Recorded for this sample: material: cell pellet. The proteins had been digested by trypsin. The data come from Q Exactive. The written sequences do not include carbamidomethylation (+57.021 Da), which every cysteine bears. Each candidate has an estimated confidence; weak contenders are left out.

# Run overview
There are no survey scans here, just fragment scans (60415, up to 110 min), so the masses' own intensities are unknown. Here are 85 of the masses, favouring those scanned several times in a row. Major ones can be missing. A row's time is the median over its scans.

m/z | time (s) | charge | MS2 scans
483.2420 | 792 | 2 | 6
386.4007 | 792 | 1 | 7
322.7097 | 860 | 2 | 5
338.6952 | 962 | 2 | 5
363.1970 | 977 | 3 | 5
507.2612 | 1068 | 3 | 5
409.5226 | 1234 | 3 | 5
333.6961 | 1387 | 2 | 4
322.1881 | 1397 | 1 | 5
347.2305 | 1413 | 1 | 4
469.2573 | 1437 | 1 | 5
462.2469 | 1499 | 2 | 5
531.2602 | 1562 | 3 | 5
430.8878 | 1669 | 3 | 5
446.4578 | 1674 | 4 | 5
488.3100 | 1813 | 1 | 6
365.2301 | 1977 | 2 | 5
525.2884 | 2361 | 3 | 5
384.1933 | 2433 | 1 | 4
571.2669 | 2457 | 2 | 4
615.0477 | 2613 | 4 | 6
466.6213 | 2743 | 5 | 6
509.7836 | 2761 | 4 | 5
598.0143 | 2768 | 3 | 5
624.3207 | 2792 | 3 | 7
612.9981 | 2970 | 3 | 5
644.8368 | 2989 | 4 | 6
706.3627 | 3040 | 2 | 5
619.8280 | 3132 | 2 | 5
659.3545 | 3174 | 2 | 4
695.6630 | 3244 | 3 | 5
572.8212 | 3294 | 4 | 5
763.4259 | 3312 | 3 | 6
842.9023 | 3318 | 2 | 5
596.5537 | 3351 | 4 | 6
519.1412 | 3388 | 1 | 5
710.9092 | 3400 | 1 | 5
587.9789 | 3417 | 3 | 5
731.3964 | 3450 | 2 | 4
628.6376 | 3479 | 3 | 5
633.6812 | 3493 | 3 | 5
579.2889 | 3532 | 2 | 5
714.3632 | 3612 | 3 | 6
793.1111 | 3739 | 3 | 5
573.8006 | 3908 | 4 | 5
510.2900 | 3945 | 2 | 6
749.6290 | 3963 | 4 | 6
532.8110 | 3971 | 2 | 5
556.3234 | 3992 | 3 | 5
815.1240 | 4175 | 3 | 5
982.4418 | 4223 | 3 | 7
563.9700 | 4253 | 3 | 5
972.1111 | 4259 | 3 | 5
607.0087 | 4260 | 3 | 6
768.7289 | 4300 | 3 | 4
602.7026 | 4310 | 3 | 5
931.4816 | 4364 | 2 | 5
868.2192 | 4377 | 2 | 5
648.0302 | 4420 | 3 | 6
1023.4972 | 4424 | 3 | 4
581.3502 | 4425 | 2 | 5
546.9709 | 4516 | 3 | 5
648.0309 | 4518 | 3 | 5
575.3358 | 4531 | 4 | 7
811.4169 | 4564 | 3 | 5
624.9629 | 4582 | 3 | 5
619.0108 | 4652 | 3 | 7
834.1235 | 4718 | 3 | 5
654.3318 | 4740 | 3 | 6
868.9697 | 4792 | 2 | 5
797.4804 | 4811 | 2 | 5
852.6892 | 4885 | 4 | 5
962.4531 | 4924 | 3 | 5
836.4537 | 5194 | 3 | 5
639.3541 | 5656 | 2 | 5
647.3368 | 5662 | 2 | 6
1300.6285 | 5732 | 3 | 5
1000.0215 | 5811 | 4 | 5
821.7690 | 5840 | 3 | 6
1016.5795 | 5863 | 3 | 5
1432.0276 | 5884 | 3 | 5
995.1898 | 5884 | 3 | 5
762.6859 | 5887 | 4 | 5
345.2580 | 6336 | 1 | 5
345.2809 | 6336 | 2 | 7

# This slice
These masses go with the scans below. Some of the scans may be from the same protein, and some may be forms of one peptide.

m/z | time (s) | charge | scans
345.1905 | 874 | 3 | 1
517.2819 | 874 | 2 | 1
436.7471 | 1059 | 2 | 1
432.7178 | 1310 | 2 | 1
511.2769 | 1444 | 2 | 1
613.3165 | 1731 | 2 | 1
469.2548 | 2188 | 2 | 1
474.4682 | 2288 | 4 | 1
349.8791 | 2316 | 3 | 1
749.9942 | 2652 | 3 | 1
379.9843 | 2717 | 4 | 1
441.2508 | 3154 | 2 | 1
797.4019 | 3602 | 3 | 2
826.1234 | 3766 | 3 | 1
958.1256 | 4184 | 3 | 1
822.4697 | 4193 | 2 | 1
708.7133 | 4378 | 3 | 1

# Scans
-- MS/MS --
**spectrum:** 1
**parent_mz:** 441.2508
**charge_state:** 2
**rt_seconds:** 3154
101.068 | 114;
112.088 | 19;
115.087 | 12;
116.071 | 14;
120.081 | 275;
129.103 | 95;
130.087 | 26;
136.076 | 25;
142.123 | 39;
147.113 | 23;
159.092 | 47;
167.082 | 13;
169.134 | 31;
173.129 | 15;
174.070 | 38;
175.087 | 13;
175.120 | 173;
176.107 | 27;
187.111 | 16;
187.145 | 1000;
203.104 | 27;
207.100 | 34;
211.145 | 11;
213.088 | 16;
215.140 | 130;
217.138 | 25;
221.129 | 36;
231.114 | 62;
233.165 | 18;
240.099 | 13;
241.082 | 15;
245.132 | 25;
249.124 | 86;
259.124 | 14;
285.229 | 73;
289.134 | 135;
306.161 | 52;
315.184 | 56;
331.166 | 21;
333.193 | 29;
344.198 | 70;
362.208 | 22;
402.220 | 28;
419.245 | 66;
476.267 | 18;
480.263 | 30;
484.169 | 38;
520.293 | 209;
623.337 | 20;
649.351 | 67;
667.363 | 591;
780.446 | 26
Identified fragments: 175.120 -> y1; 306.161 -> y2; 419.245 -> y3; 520.293 -> y4; 667.363 -> y5; 780.446 -> y6; 215.140 -> b2; 362.208 -> b3; 289.134 -> y2-NH3; 402.220 -> y3-NH3; 649.351 -> y5-H2O; 344.198 -> b3-H2O; 187.145 -> a2; 217.138 -> int. IM-CO; 221.129 -> int. FT-CO; 231.114 -> int. FT-H2O; 245.132 -> int. IM; 249.124 -> int. FT; 112.088 -> Imm-R-NH3; 120.081 -> Imm-F
Proposed sequence: TLFTIMR - 0.99
Source protein: Erythromycin esterase family protein (FUT82_07720, A0A0B7GVQ1, Treponema phagedenis)

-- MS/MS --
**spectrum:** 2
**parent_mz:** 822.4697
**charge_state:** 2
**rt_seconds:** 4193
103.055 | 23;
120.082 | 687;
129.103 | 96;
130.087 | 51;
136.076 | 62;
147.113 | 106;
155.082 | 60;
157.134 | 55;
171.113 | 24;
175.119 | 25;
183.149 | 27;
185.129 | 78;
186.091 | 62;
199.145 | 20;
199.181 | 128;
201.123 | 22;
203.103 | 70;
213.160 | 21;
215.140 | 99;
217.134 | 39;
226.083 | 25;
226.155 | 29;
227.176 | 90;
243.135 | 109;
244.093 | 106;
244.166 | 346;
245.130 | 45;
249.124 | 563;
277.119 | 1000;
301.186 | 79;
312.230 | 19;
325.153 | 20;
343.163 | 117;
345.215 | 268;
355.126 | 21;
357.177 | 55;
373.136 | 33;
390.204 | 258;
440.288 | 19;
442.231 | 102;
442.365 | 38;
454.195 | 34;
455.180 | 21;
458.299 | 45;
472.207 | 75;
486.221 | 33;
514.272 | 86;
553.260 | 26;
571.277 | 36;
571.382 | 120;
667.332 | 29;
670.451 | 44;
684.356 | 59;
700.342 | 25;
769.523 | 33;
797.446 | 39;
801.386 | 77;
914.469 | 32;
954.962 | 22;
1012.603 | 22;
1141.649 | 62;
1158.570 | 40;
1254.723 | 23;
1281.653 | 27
Identified fragments: 147.113 -> y1; 244.166 -> y2; 345.215 -> y3; 458.299 -> y4; 571.382 -> y5; 670.451 -> y6; 769.523 -> y7; 1012.603 -> y9; 1141.649 -> y10; 1254.723 -> y11; 277.119 -> b2; 390.204 -> b3; 129.103 -> y1-H2O; 130.087 -> y1-NH3; 226.155 -> y2-H2O; 440.288 -> y4-H2O; 249.124 -> a2; 199.145 -> int. VV; 199.181 -> int. LL-CO; 213.160 -> int. VL; 215.140 -> int. IT; 226.083 -> int. EN-H2O; 227.176 -> int. LL; 243.135 -> int. EL; 244.093 -> int. EN; 312.230 -> int. VVL; 325.153 -> int. NEV-H2O; 343.163 -> int. NEV; 355.126 -> int. ENE-H2O; 357.177 -> int. LEN; 373.136 -> int. ENE; 442.231 -> int. NEVV; 472.207 -> int. ENEV; 486.221 -> int. LENE; 120.082 -> Imm-F
Proposed sequence: FELLENEVVLITPK - 0.99
Source protein: Molybdate ABC transporter substrate-binding protein (yvgL, A0A0B7GW14, Treponema phagedenis)

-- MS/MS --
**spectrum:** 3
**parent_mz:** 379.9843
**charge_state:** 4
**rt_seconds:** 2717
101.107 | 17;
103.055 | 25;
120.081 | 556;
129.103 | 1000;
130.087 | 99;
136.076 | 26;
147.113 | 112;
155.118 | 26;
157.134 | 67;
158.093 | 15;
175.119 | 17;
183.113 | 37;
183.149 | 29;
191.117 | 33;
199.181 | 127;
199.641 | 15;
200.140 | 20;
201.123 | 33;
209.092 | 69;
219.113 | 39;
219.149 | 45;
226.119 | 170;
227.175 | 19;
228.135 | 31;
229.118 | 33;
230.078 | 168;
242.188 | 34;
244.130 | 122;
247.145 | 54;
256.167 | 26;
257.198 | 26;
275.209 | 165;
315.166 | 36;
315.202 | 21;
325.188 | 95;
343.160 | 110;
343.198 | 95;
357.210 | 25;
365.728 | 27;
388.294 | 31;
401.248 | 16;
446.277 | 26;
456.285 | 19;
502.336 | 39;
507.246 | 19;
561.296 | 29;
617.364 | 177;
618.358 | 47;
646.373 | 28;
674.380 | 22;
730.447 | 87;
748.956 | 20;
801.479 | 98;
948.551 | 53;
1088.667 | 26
Identified fragments: 147.113 -> y1; 275.209 -> y2; 388.294 -> y3; 502.336 -> y4; 617.364 -> y5; 730.447 -> y6; 365.728 -> y6++; 801.479 -> y7; 401.248 -> y7++; 948.551 -> y8; 227.175 -> b2; 129.103 -> y1-H2O; 130.087 -> y1-NH3; 257.198 -> y2-H2O; 357.210 -> y6-NH3++; 199.181 -> a2; 343.160 -> int. LDN; 343.198 -> int. DKV; 446.277 -> int. KVFA; 456.285 -> int. IDKV; 101.107 -> Imm-K; 120.081 -> Imm-F
Proposed sequence: IIDKVFALDNLKK - 0.99
Source protein: Erythromycin esterase family protein (FUT82_07720, A0A0B7GVQ1, Treponema phagedenis)

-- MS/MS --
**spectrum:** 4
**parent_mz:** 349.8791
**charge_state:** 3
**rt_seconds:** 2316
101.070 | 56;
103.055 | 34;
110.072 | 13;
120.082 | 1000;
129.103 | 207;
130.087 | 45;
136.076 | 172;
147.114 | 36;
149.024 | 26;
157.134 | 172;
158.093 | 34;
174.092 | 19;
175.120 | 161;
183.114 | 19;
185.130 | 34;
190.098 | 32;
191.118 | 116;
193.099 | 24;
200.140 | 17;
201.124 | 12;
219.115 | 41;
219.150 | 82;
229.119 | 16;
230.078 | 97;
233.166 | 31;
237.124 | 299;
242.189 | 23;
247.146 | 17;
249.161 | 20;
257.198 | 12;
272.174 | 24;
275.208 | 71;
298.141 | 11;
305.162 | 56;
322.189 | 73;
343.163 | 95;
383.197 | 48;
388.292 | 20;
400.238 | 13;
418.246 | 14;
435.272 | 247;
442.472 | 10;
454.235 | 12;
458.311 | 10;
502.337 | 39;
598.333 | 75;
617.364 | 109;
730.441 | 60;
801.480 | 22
Compared with scan 3, this peptide measures about 469.29 Da lighter. Recurring here: scan 3's y1, y2, y3, y4, y5, y6 and y7.
Identified fragments: 147.114 -> y1; 275.208 -> y2; 388.292 -> y3; 502.337 -> y4; 617.364 -> y5; 730.441 -> y6; 801.480 -> y7; 247.146 -> b2; 129.103 -> y1-H2O; 130.087 -> y1-NH3; 257.198 -> y2-H2O; 219.150 -> a2; 343.163 -> int. LDN; 120.082 -> Imm-F
Proposed sequence: VFALDNLKK - 0.99
Source protein: Erythromycin esterase family protein (FUT82_07720, A0A0B7GVQ1, Treponema phagedenis)

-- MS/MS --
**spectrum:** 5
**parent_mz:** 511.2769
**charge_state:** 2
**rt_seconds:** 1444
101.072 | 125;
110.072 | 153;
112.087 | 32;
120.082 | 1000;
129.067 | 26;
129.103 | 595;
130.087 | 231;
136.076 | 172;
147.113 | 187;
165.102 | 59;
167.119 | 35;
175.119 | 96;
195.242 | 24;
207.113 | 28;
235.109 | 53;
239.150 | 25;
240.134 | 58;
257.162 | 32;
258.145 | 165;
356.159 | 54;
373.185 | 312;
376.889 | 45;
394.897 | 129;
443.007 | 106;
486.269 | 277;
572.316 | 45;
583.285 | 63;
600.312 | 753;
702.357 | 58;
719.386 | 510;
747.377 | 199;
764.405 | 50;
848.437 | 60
Identified fragments: 147.113 -> y1; 373.185 -> b3; 486.269 -> b4; 600.312 -> b5; 747.377 -> b6; 129.103 -> y1-H2O; 130.087 -> y1-NH3; 257.162 -> y2-H2O; 258.145 -> y2-NH3; 356.159 -> b3-NH3; 583.285 -> b5-NH3; 572.316 -> a5; 719.386 -> a6; 101.072 -> Imm-Q; 112.087 -> Imm-R-NH3; 120.082 -> Imm-F
Proposed sequence: RTDLNFQK - 0.99
Source protein: Erythromycin esterase family protein (FUT82_07720, A0A0B7GVQ1, Treponema phagedenis)

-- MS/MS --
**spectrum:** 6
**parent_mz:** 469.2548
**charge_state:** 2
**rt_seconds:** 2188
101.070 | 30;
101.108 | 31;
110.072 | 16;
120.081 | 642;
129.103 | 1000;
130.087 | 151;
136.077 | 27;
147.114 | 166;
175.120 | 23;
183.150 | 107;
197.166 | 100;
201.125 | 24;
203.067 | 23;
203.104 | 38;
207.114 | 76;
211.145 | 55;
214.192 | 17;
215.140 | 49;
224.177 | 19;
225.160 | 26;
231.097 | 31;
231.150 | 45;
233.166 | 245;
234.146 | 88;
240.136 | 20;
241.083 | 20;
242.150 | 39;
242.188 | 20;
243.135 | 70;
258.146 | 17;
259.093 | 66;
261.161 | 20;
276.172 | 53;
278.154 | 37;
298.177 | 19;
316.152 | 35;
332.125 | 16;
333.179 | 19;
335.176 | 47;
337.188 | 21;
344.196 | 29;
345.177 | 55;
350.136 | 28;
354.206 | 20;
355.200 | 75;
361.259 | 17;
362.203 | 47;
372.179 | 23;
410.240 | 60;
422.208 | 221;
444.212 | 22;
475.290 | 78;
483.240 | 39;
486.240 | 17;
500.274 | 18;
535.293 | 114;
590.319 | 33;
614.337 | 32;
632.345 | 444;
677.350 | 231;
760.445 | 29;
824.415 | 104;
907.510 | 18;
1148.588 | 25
Identified fragments: 147.114 -> y1; 234.146 -> y2; 362.203 -> y3; 475.290 -> y4; 590.319 -> y5; 677.350 -> y6; 824.415 -> y7; 261.161 -> b2; 129.103 -> y1-H2O; 130.087 -> y1-NH3; 344.196 -> y3-H2O; 345.177 -> y3-NH3; 233.166 -> a2; 316.152 -> int. SDL; 332.125 -> int. FSD-H2O; 350.136 -> int. FSD; 444.212 -> int. SDLQ; 101.070 -> Imm-Q; 101.108 -> Imm-K; 120.081 -> Imm-F
Proposed sequence: LFSDLQSK - 0.99
Source protein: Erythromycin esterase family protein (FUT82_07720, A0A0B7GVQ1, Treponema phagedenis)
Likely interfering peptide: KIEEFKPLSGMK (3+), giving 242.188 -> b2; 278.154 -> y2; 335.176 -> y3; 422.208 -> y4; 500.274 -> b4; 535.293 -> y5; 632.345 -> y6; 760.445 -> y7; 907.510 -> y8

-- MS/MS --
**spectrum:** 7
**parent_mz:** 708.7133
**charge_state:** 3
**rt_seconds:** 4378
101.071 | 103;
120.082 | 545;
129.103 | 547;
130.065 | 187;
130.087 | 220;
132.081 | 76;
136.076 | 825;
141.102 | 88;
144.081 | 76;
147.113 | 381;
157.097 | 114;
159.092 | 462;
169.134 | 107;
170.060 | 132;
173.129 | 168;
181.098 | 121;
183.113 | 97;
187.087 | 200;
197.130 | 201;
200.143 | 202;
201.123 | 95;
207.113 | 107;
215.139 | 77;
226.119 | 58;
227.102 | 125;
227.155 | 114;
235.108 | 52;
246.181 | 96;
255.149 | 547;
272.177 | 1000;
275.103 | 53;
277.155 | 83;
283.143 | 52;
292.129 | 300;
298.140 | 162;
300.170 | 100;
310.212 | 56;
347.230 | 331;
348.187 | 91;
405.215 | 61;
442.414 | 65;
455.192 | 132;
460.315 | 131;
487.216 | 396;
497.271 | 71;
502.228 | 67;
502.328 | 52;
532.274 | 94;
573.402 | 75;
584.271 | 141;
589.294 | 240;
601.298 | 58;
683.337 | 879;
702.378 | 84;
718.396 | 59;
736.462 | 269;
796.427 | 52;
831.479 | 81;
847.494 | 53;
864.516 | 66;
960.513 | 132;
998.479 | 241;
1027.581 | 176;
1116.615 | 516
Identified fragments: 147.113 -> y1; 246.181 -> y2; 347.230 -> y3; 460.315 -> y4; 573.402 -> y5; 736.462 -> y6; 864.516 -> y7; 1027.581 -> y8; 487.216 -> b5; 584.271 -> b6; 683.337 -> b7; 796.427 -> b8; 998.479 -> b10; 129.103 -> y1-H2O; 130.087 -> y1-NH3; 847.494 -> y7-NH3; 298.140 -> b3-NH3; 235.108 -> b5-H2O++; 310.212 -> int. PVI; 405.215 -> int. QYL; 455.192 -> int. YQY; 101.071 -> Imm-Q; 136.076 -> Imm-Y
Proposed sequence: ADKGDPVISDVYQYLITVK - 0.99
Source protein: Erythromycin esterase family protein (FUT82_07720, A0A0B7GVQ1, Treponema phagedenis)
Likely interfering peptide: WIGVELTDELLK (2+), giving 300.170 -> b2; 502.328 -> y4; 718.396 -> y6; 831.479 -> y7; 1116.615 -> y10

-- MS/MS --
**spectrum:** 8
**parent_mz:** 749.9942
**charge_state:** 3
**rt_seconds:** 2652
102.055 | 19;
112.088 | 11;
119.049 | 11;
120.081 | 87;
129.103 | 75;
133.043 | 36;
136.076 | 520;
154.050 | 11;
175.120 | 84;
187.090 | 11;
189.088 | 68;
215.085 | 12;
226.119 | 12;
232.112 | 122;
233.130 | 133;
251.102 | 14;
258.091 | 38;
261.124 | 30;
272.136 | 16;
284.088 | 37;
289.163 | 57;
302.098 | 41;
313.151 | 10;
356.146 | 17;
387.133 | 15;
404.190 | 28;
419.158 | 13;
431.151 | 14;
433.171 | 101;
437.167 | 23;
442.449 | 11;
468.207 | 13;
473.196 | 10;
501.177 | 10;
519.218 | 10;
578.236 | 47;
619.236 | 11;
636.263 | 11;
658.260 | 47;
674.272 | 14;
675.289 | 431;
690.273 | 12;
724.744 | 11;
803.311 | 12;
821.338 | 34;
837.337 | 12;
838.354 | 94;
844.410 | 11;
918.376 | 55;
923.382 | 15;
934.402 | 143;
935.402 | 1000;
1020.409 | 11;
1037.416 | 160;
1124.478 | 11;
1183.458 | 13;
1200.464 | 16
Identified fragments: 175.120 -> y1; 289.163 -> y2; 578.236 -> y4; 675.289 -> y5; 838.354 -> y6; 935.402 -> y7; 468.207 -> y7++; 923.382 -> b8; 1037.416 -> b9; 519.218 -> b9++; 272.136 -> y2-NH3; 658.260 -> y5-NH3; 821.338 -> y6-NH3; 918.376 -> y7-NH3; 934.402 -> y15-NH3++; 433.171 -> b4-H2O; 1183.458 -> b10-NH3; 189.088 -> a2; 233.130 -> int. PY-CO; 258.091 -> int. PC; 261.124 -> int. PY; 387.133 -> int. PCE; 501.177 -> int. PCEN; 102.055 -> Imm-E; 112.088 -> Imm-R-NH3; 120.081 -> Imm-F; 133.043 -> Imm-C(cam); 136.076 -> Imm-Y
Proposed sequence: SEFSNKDDNYLPYPCENR - 0.99
Source protein: Erythromycin esterase family protein (FUT82_07720, A0A0B7GVQ1, Treponema phagedenis)

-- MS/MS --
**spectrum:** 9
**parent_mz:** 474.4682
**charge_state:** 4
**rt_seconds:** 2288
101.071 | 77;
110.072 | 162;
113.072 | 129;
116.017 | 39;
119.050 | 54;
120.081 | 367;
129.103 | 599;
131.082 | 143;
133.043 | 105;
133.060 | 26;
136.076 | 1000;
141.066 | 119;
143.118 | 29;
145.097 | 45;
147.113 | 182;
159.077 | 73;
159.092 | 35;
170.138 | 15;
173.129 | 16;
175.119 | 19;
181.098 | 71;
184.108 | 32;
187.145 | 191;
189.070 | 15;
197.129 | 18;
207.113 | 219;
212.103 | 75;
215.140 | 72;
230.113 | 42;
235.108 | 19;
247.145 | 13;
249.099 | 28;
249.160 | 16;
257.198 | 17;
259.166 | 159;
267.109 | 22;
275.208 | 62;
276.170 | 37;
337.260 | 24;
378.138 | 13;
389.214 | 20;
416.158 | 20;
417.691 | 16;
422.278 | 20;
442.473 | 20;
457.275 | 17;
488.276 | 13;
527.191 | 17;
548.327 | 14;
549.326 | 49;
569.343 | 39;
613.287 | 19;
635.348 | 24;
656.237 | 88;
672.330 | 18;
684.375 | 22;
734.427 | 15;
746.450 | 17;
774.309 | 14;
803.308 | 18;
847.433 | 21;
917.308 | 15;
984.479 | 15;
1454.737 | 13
Identified fragments: 147.113 -> y1; 275.208 -> y2; 422.278 -> y3; 569.343 -> y4; 684.375 -> y5; 847.433 -> y6; 613.287 -> y14+++; 159.077 -> b2; 230.113 -> b3; 129.103 -> y1-H2O; 257.198 -> y2-H2O; 141.066 -> b2-H2O; 212.103 -> b3-H2O; 131.082 -> a2; 207.113 -> int. AY-CO; 235.108 -> int. AY; 249.099 -> int. EH-H2O; 267.109 -> int. EH; 276.170 -> int. FK; 416.158 -> int. HYD; 101.071 -> Imm-Q; 110.072 -> Imm-H; 120.081 -> Imm-F; 133.043 -> Imm-C(cam); 136.076 -> Imm-Y
Proposed sequence: GTAYCTQEHYDFFKK - 0.99
Source protein: Erythromycin esterase family protein (FUT82_07720, A0A0B7GVQ1, Treponema phagedenis)

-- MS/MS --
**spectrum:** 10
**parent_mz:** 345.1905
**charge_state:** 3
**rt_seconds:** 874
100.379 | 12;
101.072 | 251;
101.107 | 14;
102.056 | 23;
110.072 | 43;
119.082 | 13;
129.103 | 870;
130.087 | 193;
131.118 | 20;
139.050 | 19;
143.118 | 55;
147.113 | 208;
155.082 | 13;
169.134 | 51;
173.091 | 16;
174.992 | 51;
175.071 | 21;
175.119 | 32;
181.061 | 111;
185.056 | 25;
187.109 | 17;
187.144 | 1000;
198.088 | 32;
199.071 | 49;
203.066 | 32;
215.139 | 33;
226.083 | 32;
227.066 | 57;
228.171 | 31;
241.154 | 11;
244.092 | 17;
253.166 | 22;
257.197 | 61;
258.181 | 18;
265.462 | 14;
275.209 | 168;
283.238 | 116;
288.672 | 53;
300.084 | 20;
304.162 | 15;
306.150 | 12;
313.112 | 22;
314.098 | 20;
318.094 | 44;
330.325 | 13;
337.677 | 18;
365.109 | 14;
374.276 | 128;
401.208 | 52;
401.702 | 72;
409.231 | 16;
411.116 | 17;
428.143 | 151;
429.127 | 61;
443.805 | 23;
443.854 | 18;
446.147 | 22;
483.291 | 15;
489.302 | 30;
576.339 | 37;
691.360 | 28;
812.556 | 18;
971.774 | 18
Identified fragments: 147.113 -> y1; 275.209 -> y2; 374.276 -> y3; 489.302 -> y4; 576.339 -> y5; 288.672 -> y5++; 691.360 -> y6; 215.139 -> b2; 129.103 -> y1-H2O; 130.087 -> y1-NH3; 257.197 -> y2-H2O; 258.181 -> y2-NH3; 337.677 -> y6-NH3++; 401.208 -> y7-H2O++; 401.702 -> y7-NH3++; 187.144 -> a2; 175.071 -> int. DS-CO; 185.056 -> int. DS-H2O; 203.066 -> int. DS; 228.171 -> int. VK; 244.092 -> int. QD; 300.084 -> int. DSD-H2O; 318.094 -> int. DSD; 101.072 -> Imm-Q; 101.107 -> Imm-K
Proposed sequence: TIQDSDVKK - 0.99
Source protein: Molybdate ABC transporter substrate-binding protein (yvgL, A0A0B7GW14, Treponema phagedenis)

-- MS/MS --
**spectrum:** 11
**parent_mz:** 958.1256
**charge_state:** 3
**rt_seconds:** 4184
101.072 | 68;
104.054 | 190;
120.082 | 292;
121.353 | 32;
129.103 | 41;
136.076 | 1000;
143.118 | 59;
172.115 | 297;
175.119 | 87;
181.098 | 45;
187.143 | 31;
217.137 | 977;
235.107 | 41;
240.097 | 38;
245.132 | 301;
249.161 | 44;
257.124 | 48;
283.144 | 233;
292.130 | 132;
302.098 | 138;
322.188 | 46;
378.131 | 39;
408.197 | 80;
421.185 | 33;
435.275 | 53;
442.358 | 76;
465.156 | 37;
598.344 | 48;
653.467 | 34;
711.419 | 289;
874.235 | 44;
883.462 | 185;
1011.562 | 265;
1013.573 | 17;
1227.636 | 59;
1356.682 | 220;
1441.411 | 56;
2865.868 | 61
Identified fragments: 175.119 -> y1; 322.188 -> y2; 435.275 -> y3; 711.419 -> y5; 883.462 -> y7; 1011.562 -> y8; 1227.636 -> y10; 1356.682 -> y11; 245.132 -> b2; 408.197 -> b3; 217.137 -> a2; 235.107 -> int. AY; 257.124 -> int. QQ; 292.130 -> int. YQ; 302.098 -> int. DDA; 378.131 -> int. FDD; 101.072 -> Imm-Q; 104.054 -> Imm-M; 120.082 -> Imm-F; 136.076 -> Imm-Y
Proposed sequence: MLYFDDAYQQQLETDKGDIYIFR - 0.99
Source protein: Erythromycin esterase family protein (FUT82_07720, A0A0B7GVQ1, Treponema phagedenis)

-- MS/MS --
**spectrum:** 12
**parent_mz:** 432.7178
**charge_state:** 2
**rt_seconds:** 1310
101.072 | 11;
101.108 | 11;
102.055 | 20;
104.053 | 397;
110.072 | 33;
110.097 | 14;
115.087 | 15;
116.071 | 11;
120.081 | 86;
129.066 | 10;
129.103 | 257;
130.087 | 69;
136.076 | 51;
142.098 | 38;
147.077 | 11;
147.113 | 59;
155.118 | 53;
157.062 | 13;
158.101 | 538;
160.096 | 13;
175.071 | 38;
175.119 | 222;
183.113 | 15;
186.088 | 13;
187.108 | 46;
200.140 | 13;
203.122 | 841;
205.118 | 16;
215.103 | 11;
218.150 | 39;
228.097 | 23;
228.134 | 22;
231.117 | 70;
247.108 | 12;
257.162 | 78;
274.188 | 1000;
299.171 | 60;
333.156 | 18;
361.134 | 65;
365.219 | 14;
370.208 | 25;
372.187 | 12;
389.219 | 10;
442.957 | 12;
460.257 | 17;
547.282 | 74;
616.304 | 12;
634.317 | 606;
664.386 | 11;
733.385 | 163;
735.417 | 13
Identified fragments: 175.119 -> y1; 274.188 -> y2; 389.219 -> y3; 460.257 -> y4; 547.282 -> y5; 634.317 -> y6; 733.385 -> y7; 231.117 -> b2; 257.162 -> y2-NH3; 372.187 -> y3-NH3; 616.304 -> y6-H2O; 203.122 -> a2; 147.077 -> int. SS-CO; 157.062 -> int. SS-H2O; 175.071 -> int. SS; 187.108 -> int. VS; 215.103 -> int. DV; 361.134 -> int. SSAD; 104.053 -> Imm-M
Proposed sequence: MVSSADVR - 0.99
Source protein: Molybdate ABC transporter substrate-binding protein (yvgL, A0A0B7GW14, Treponema phagedenis)

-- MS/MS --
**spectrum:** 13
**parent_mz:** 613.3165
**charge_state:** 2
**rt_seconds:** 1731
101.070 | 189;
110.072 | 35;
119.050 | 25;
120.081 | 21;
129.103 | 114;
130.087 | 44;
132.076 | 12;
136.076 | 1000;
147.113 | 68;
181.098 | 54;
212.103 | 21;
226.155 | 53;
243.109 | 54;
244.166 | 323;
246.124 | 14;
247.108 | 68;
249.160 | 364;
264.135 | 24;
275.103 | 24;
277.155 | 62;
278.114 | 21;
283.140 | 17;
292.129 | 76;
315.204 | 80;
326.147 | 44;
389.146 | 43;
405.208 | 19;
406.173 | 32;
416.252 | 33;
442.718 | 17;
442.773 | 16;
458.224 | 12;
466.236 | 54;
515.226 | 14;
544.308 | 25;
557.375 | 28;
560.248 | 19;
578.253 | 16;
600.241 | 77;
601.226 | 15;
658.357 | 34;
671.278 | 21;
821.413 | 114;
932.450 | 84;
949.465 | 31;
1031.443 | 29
Identified fragments: 147.113 -> y1; 244.166 -> y2; 315.204 -> y3; 416.252 -> y4; 544.308 -> y5; 658.357 -> y6; 821.413 -> y7; 949.465 -> y8; 277.155 -> b2; 405.208 -> b3; 129.103 -> y1-H2O; 130.087 -> y1-NH3; 226.155 -> y2-H2O; 932.450 -> y8-NH3; 466.236 -> y8-H2O++; 249.160 -> a2; 243.109 -> int. NQ; 264.135 -> int. YQ-CO; 278.114 -> int. YN; 292.129 -> int. YQ; 406.173 -> int. QYN; 101.070 -> Imm-Q; 136.076 -> Imm-Y
Proposed sequence: LYQYNQTAPK - 0.99
Source protein: Erythromycin esterase family protein (FUT82_07720, A0A0B7GVQ1, Treponema phagedenis)

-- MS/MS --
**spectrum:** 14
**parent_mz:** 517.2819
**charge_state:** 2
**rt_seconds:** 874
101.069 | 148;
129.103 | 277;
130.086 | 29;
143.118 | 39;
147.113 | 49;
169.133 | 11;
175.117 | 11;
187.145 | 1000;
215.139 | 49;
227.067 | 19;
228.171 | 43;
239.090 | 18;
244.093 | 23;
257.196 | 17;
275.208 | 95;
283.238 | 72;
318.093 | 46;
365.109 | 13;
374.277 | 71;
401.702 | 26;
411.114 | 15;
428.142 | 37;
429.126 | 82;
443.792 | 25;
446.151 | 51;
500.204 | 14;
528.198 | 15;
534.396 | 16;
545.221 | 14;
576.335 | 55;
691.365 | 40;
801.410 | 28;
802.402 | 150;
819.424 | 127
Same neutral mass as scan 10, at another charge and at about the same time. The peaks in common include scan 10's b2, y1, y2, y3, y5 and y6.
Identified fragments: 147.113 -> y1; 275.208 -> y2; 374.277 -> y3; 576.335 -> y5; 691.365 -> y6; 819.424 -> y7; 215.139 -> b2; 129.103 -> y1-H2O; 130.086 -> y1-NH3; 257.196 -> y2-H2O; 801.410 -> y7-H2O; 802.402 -> y7-NH3; 401.702 -> y7-NH3++; 187.145 -> a2; 228.171 -> int. VK; 244.093 -> int. QD; 318.093 -> int. DSD; 446.151 -> int. QDSD
Proposed sequence: TIQDSDVKK - 0.99
Source protein: Molybdate ABC transporter substrate-binding protein (yvgL, A0A0B7GW14, Treponema phagedenis)

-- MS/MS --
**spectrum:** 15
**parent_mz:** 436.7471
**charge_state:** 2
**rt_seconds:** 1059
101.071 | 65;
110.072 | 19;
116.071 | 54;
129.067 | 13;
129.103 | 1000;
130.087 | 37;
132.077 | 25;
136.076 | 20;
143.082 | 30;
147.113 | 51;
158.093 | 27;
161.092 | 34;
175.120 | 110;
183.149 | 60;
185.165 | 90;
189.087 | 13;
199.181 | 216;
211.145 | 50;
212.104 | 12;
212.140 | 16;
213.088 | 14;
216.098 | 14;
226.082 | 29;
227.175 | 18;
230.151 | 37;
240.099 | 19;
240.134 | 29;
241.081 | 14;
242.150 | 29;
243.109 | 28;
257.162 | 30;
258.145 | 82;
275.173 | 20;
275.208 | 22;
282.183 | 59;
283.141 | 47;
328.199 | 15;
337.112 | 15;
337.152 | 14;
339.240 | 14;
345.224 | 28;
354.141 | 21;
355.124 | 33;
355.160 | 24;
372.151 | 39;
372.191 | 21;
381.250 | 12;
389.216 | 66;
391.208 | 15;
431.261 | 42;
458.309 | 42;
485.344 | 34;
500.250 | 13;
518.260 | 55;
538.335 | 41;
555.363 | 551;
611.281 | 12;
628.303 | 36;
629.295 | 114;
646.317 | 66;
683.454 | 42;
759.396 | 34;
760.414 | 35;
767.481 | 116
Identified fragments: 147.113 -> y1; 275.173 -> y2; 389.216 -> y3; 518.260 -> y4; 646.317 -> y5; 759.396 -> y6; 227.175 -> b2; 129.103 -> y1-H2O; 130.087 -> y1-NH3; 257.162 -> y2-H2O; 258.145 -> y2-NH3; 372.191 -> y3-NH3; 500.250 -> y4-H2O; 628.303 -> y5-H2O; 629.295 -> y5-NH3; 199.181 -> a2; 354.141 -> int. QEN-H2O; 372.151 -> int. QEN; 101.071 -> Imm-Q
Proposed sequence: LLQENQK - 0.99
Source protein: Erythromycin esterase family protein (FUT82_07720, A0A0B7GVQ1, Treponema phagedenis)
Likely interfering peptide: STKPLAVR (2+), giving 175.120 -> y1; 189.087 -> b2; 345.224 -> y3; 458.309 -> y4; 555.363 -> y5; 683.454 -> y6

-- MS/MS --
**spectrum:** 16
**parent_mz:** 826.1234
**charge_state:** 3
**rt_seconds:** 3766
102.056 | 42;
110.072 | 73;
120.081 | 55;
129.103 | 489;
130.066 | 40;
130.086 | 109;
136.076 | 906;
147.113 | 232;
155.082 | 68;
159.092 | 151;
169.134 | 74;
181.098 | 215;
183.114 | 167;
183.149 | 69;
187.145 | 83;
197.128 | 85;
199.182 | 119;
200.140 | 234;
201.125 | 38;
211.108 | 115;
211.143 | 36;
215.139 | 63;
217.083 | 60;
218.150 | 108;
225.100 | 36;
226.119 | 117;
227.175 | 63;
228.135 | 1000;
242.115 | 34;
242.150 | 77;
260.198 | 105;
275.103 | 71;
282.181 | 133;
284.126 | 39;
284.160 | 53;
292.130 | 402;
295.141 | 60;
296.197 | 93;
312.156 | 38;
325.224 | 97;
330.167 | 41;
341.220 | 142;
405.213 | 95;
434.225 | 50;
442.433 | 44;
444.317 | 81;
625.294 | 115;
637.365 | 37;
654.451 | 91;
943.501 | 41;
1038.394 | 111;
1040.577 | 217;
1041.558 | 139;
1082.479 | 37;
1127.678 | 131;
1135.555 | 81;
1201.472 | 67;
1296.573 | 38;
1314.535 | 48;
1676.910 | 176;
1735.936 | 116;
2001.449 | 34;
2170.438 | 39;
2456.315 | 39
Identified fragments: 147.113 -> y1; 260.198 -> y2; 187.145 -> y3++; 444.317 -> y4; 654.451 -> y6; 1127.678 -> y10; 1735.936 -> y16; 228.135 -> b2; 341.220 -> b3; 129.103 -> y1-H2O; 130.086 -> y1-NH3; 211.108 -> b2-NH3; 200.140 -> a2; 169.134 -> int. PV-CO; 183.149 -> int. PI-CO; 197.128 -> int. PV; 199.182 -> int. IL-CO; 211.143 -> int. PI; 217.083 -> int. DT; 225.100 -> int. HS; 227.175 -> int. IL; 282.181 -> int. PIA; 284.126 -> int. PEG; 284.160 -> int. SPV; 312.156 -> int. LDT-H2O; 330.167 -> int. LDT; 102.056 -> Imm-E; 110.072 -> Imm-H; 136.076 -> Imm-Y
Proposed sequence: INILDTAPEGTHSPVNYPIAIIK - 0.90
Source protein: Molybdate ABC transporter substrate-binding protein (yvgL, A0A0B7GW14, Treponema phagedenis)

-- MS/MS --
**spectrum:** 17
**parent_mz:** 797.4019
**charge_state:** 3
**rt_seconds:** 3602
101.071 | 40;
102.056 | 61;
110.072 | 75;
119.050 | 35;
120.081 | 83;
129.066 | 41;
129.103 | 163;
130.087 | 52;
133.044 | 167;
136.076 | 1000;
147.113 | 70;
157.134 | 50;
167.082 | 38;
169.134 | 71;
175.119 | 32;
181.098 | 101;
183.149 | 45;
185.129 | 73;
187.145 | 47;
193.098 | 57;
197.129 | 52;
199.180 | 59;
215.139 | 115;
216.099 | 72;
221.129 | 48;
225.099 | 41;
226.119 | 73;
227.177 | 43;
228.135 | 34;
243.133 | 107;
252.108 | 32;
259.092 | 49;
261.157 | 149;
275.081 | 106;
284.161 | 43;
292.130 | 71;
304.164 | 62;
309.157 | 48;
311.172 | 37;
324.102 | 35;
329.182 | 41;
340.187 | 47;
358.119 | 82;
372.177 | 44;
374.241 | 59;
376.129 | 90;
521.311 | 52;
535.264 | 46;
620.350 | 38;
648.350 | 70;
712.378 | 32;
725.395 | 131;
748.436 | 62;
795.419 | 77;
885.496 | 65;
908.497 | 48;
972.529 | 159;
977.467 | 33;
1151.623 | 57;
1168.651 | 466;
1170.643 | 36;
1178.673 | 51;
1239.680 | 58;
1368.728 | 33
Identified fragments: 147.113 -> y1; 261.157 -> y2; 374.241 -> y3; 521.311 -> y4; 748.436 -> y6; 885.496 -> y7; 972.529 -> y8; 1168.651 -> y10; 1239.680 -> y11; 620.350 -> y11++; 1368.728 -> y12; 129.066 -> b2; 292.130 -> b3; 129.103 -> y1-H2O; 130.087 -> y1-NH3; 1151.623 -> y10-NH3; 101.071 -> a2; 169.134 -> int. PV-CO; 187.145 -> int. TL-CO; 197.129 -> int. PV; 199.180 -> int. LL-CO; 215.139 -> int. TL; 216.099 -> int. NT; 225.099 -> int. SH; 227.177 -> int. LL; 228.135 -> int. NL; 243.133 -> int. LE; 252.108 -> int. HN; 259.092 -> int. EE; 275.081 -> int. CN; 284.161 -> int. PVS; 311.172 -> int. NTL-H2O; 324.102 -> int. YC; 329.182 -> int. NTL; 358.119 -> int. CNT-H2O; 372.177 -> int. LEE; 376.129 -> int. CNT; 535.264 -> int. PVSHN; 648.350 -> int. PVSHNL; 102.056 -> Imm-E; 110.072 -> Imm-H; 120.081 -> Imm-F; 133.044 -> Imm-C(cam); 136.076 -> Imm-Y
Proposed sequence: AGYCNTLLEEAPVSHNLFLNK - 0.99
Source protein: Erythromycin esterase family protein (FUT82_07720, A0A0B7GVQ1, Treponema phagedenis)

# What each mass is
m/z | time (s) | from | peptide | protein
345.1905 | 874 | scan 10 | TIQDSDVKK | yvgL
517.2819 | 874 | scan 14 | TIQDSDVKK | yvgL
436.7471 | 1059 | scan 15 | LLQENQK | Erythromycin esterase family protein (A0A0B7GVQ1)
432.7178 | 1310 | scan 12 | MVSSADVR | yvgL
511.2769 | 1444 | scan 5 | RTDLNFQK | Erythromycin esterase family protein (A0A0B7GVQ1)
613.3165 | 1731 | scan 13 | LYQYNQTAPK | Erythromycin esterase family protein (A0A0B7GVQ1)
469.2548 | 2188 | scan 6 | LFSDLQSK | Erythromycin esterase family protein (A0A0B7GVQ1)
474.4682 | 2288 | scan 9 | GTAYCTQEHYDFFKK | Erythromycin esterase family protein (A0A0B7GVQ1)
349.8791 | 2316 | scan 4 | VFALDNLKK | Erythromycin esterase family protein (A0A0B7GVQ1)
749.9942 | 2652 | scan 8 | SEFSNKDDNYLPYPCENR | Erythromycin esterase family protein (A0A0B7GVQ1)
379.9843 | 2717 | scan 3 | IIDKVFALDNLKK | Erythromycin esterase family protein (A0A0B7GVQ1)
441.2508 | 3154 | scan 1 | TLFTIMR | Erythromycin esterase family protein (A0A0B7GVQ1)
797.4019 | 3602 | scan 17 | AGYCNTLLEEAPVSHNLFLNK | Erythromycin esterase family protein (A0A0B7GVQ1)
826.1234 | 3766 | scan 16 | INILDTAPEGTHSPVNYPIAIIK | yvgL
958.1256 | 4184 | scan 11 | MLYFDDAYQQQLETDKGDIYIFR | Erythromycin esterase family protein (A0A0B7GVQ1)
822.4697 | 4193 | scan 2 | FELLENEVVLITPK | yvgL
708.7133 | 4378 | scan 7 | ADKGDPVISDVYQYLITVK | Erythromycin esterase family protein (A0A0B7GVQ1)

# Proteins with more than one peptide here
- Scans 1, 3, 4, 5, 6, 7, 8, 9, 11, 13, 15 and 17: 12 peptides of Erythromycin esterase family protein (FUT82_07720, A0A0B7GVQ1, Treponema phagedenis). These scans cover residues 48-60, 89-109, 121-152, 186-193, 218-224, 324-364 and 374-400 of its 411 residues.
- Scans 2, 10, 12, 14 and 16: 4 peptides of Molybdate ABC transporter substrate-binding protein (yvgL, A0A0B7GW14, Treponema phagedenis). These scans cover residues 103-116, 126-134, 166-173 and 201-223 of its 255 residues.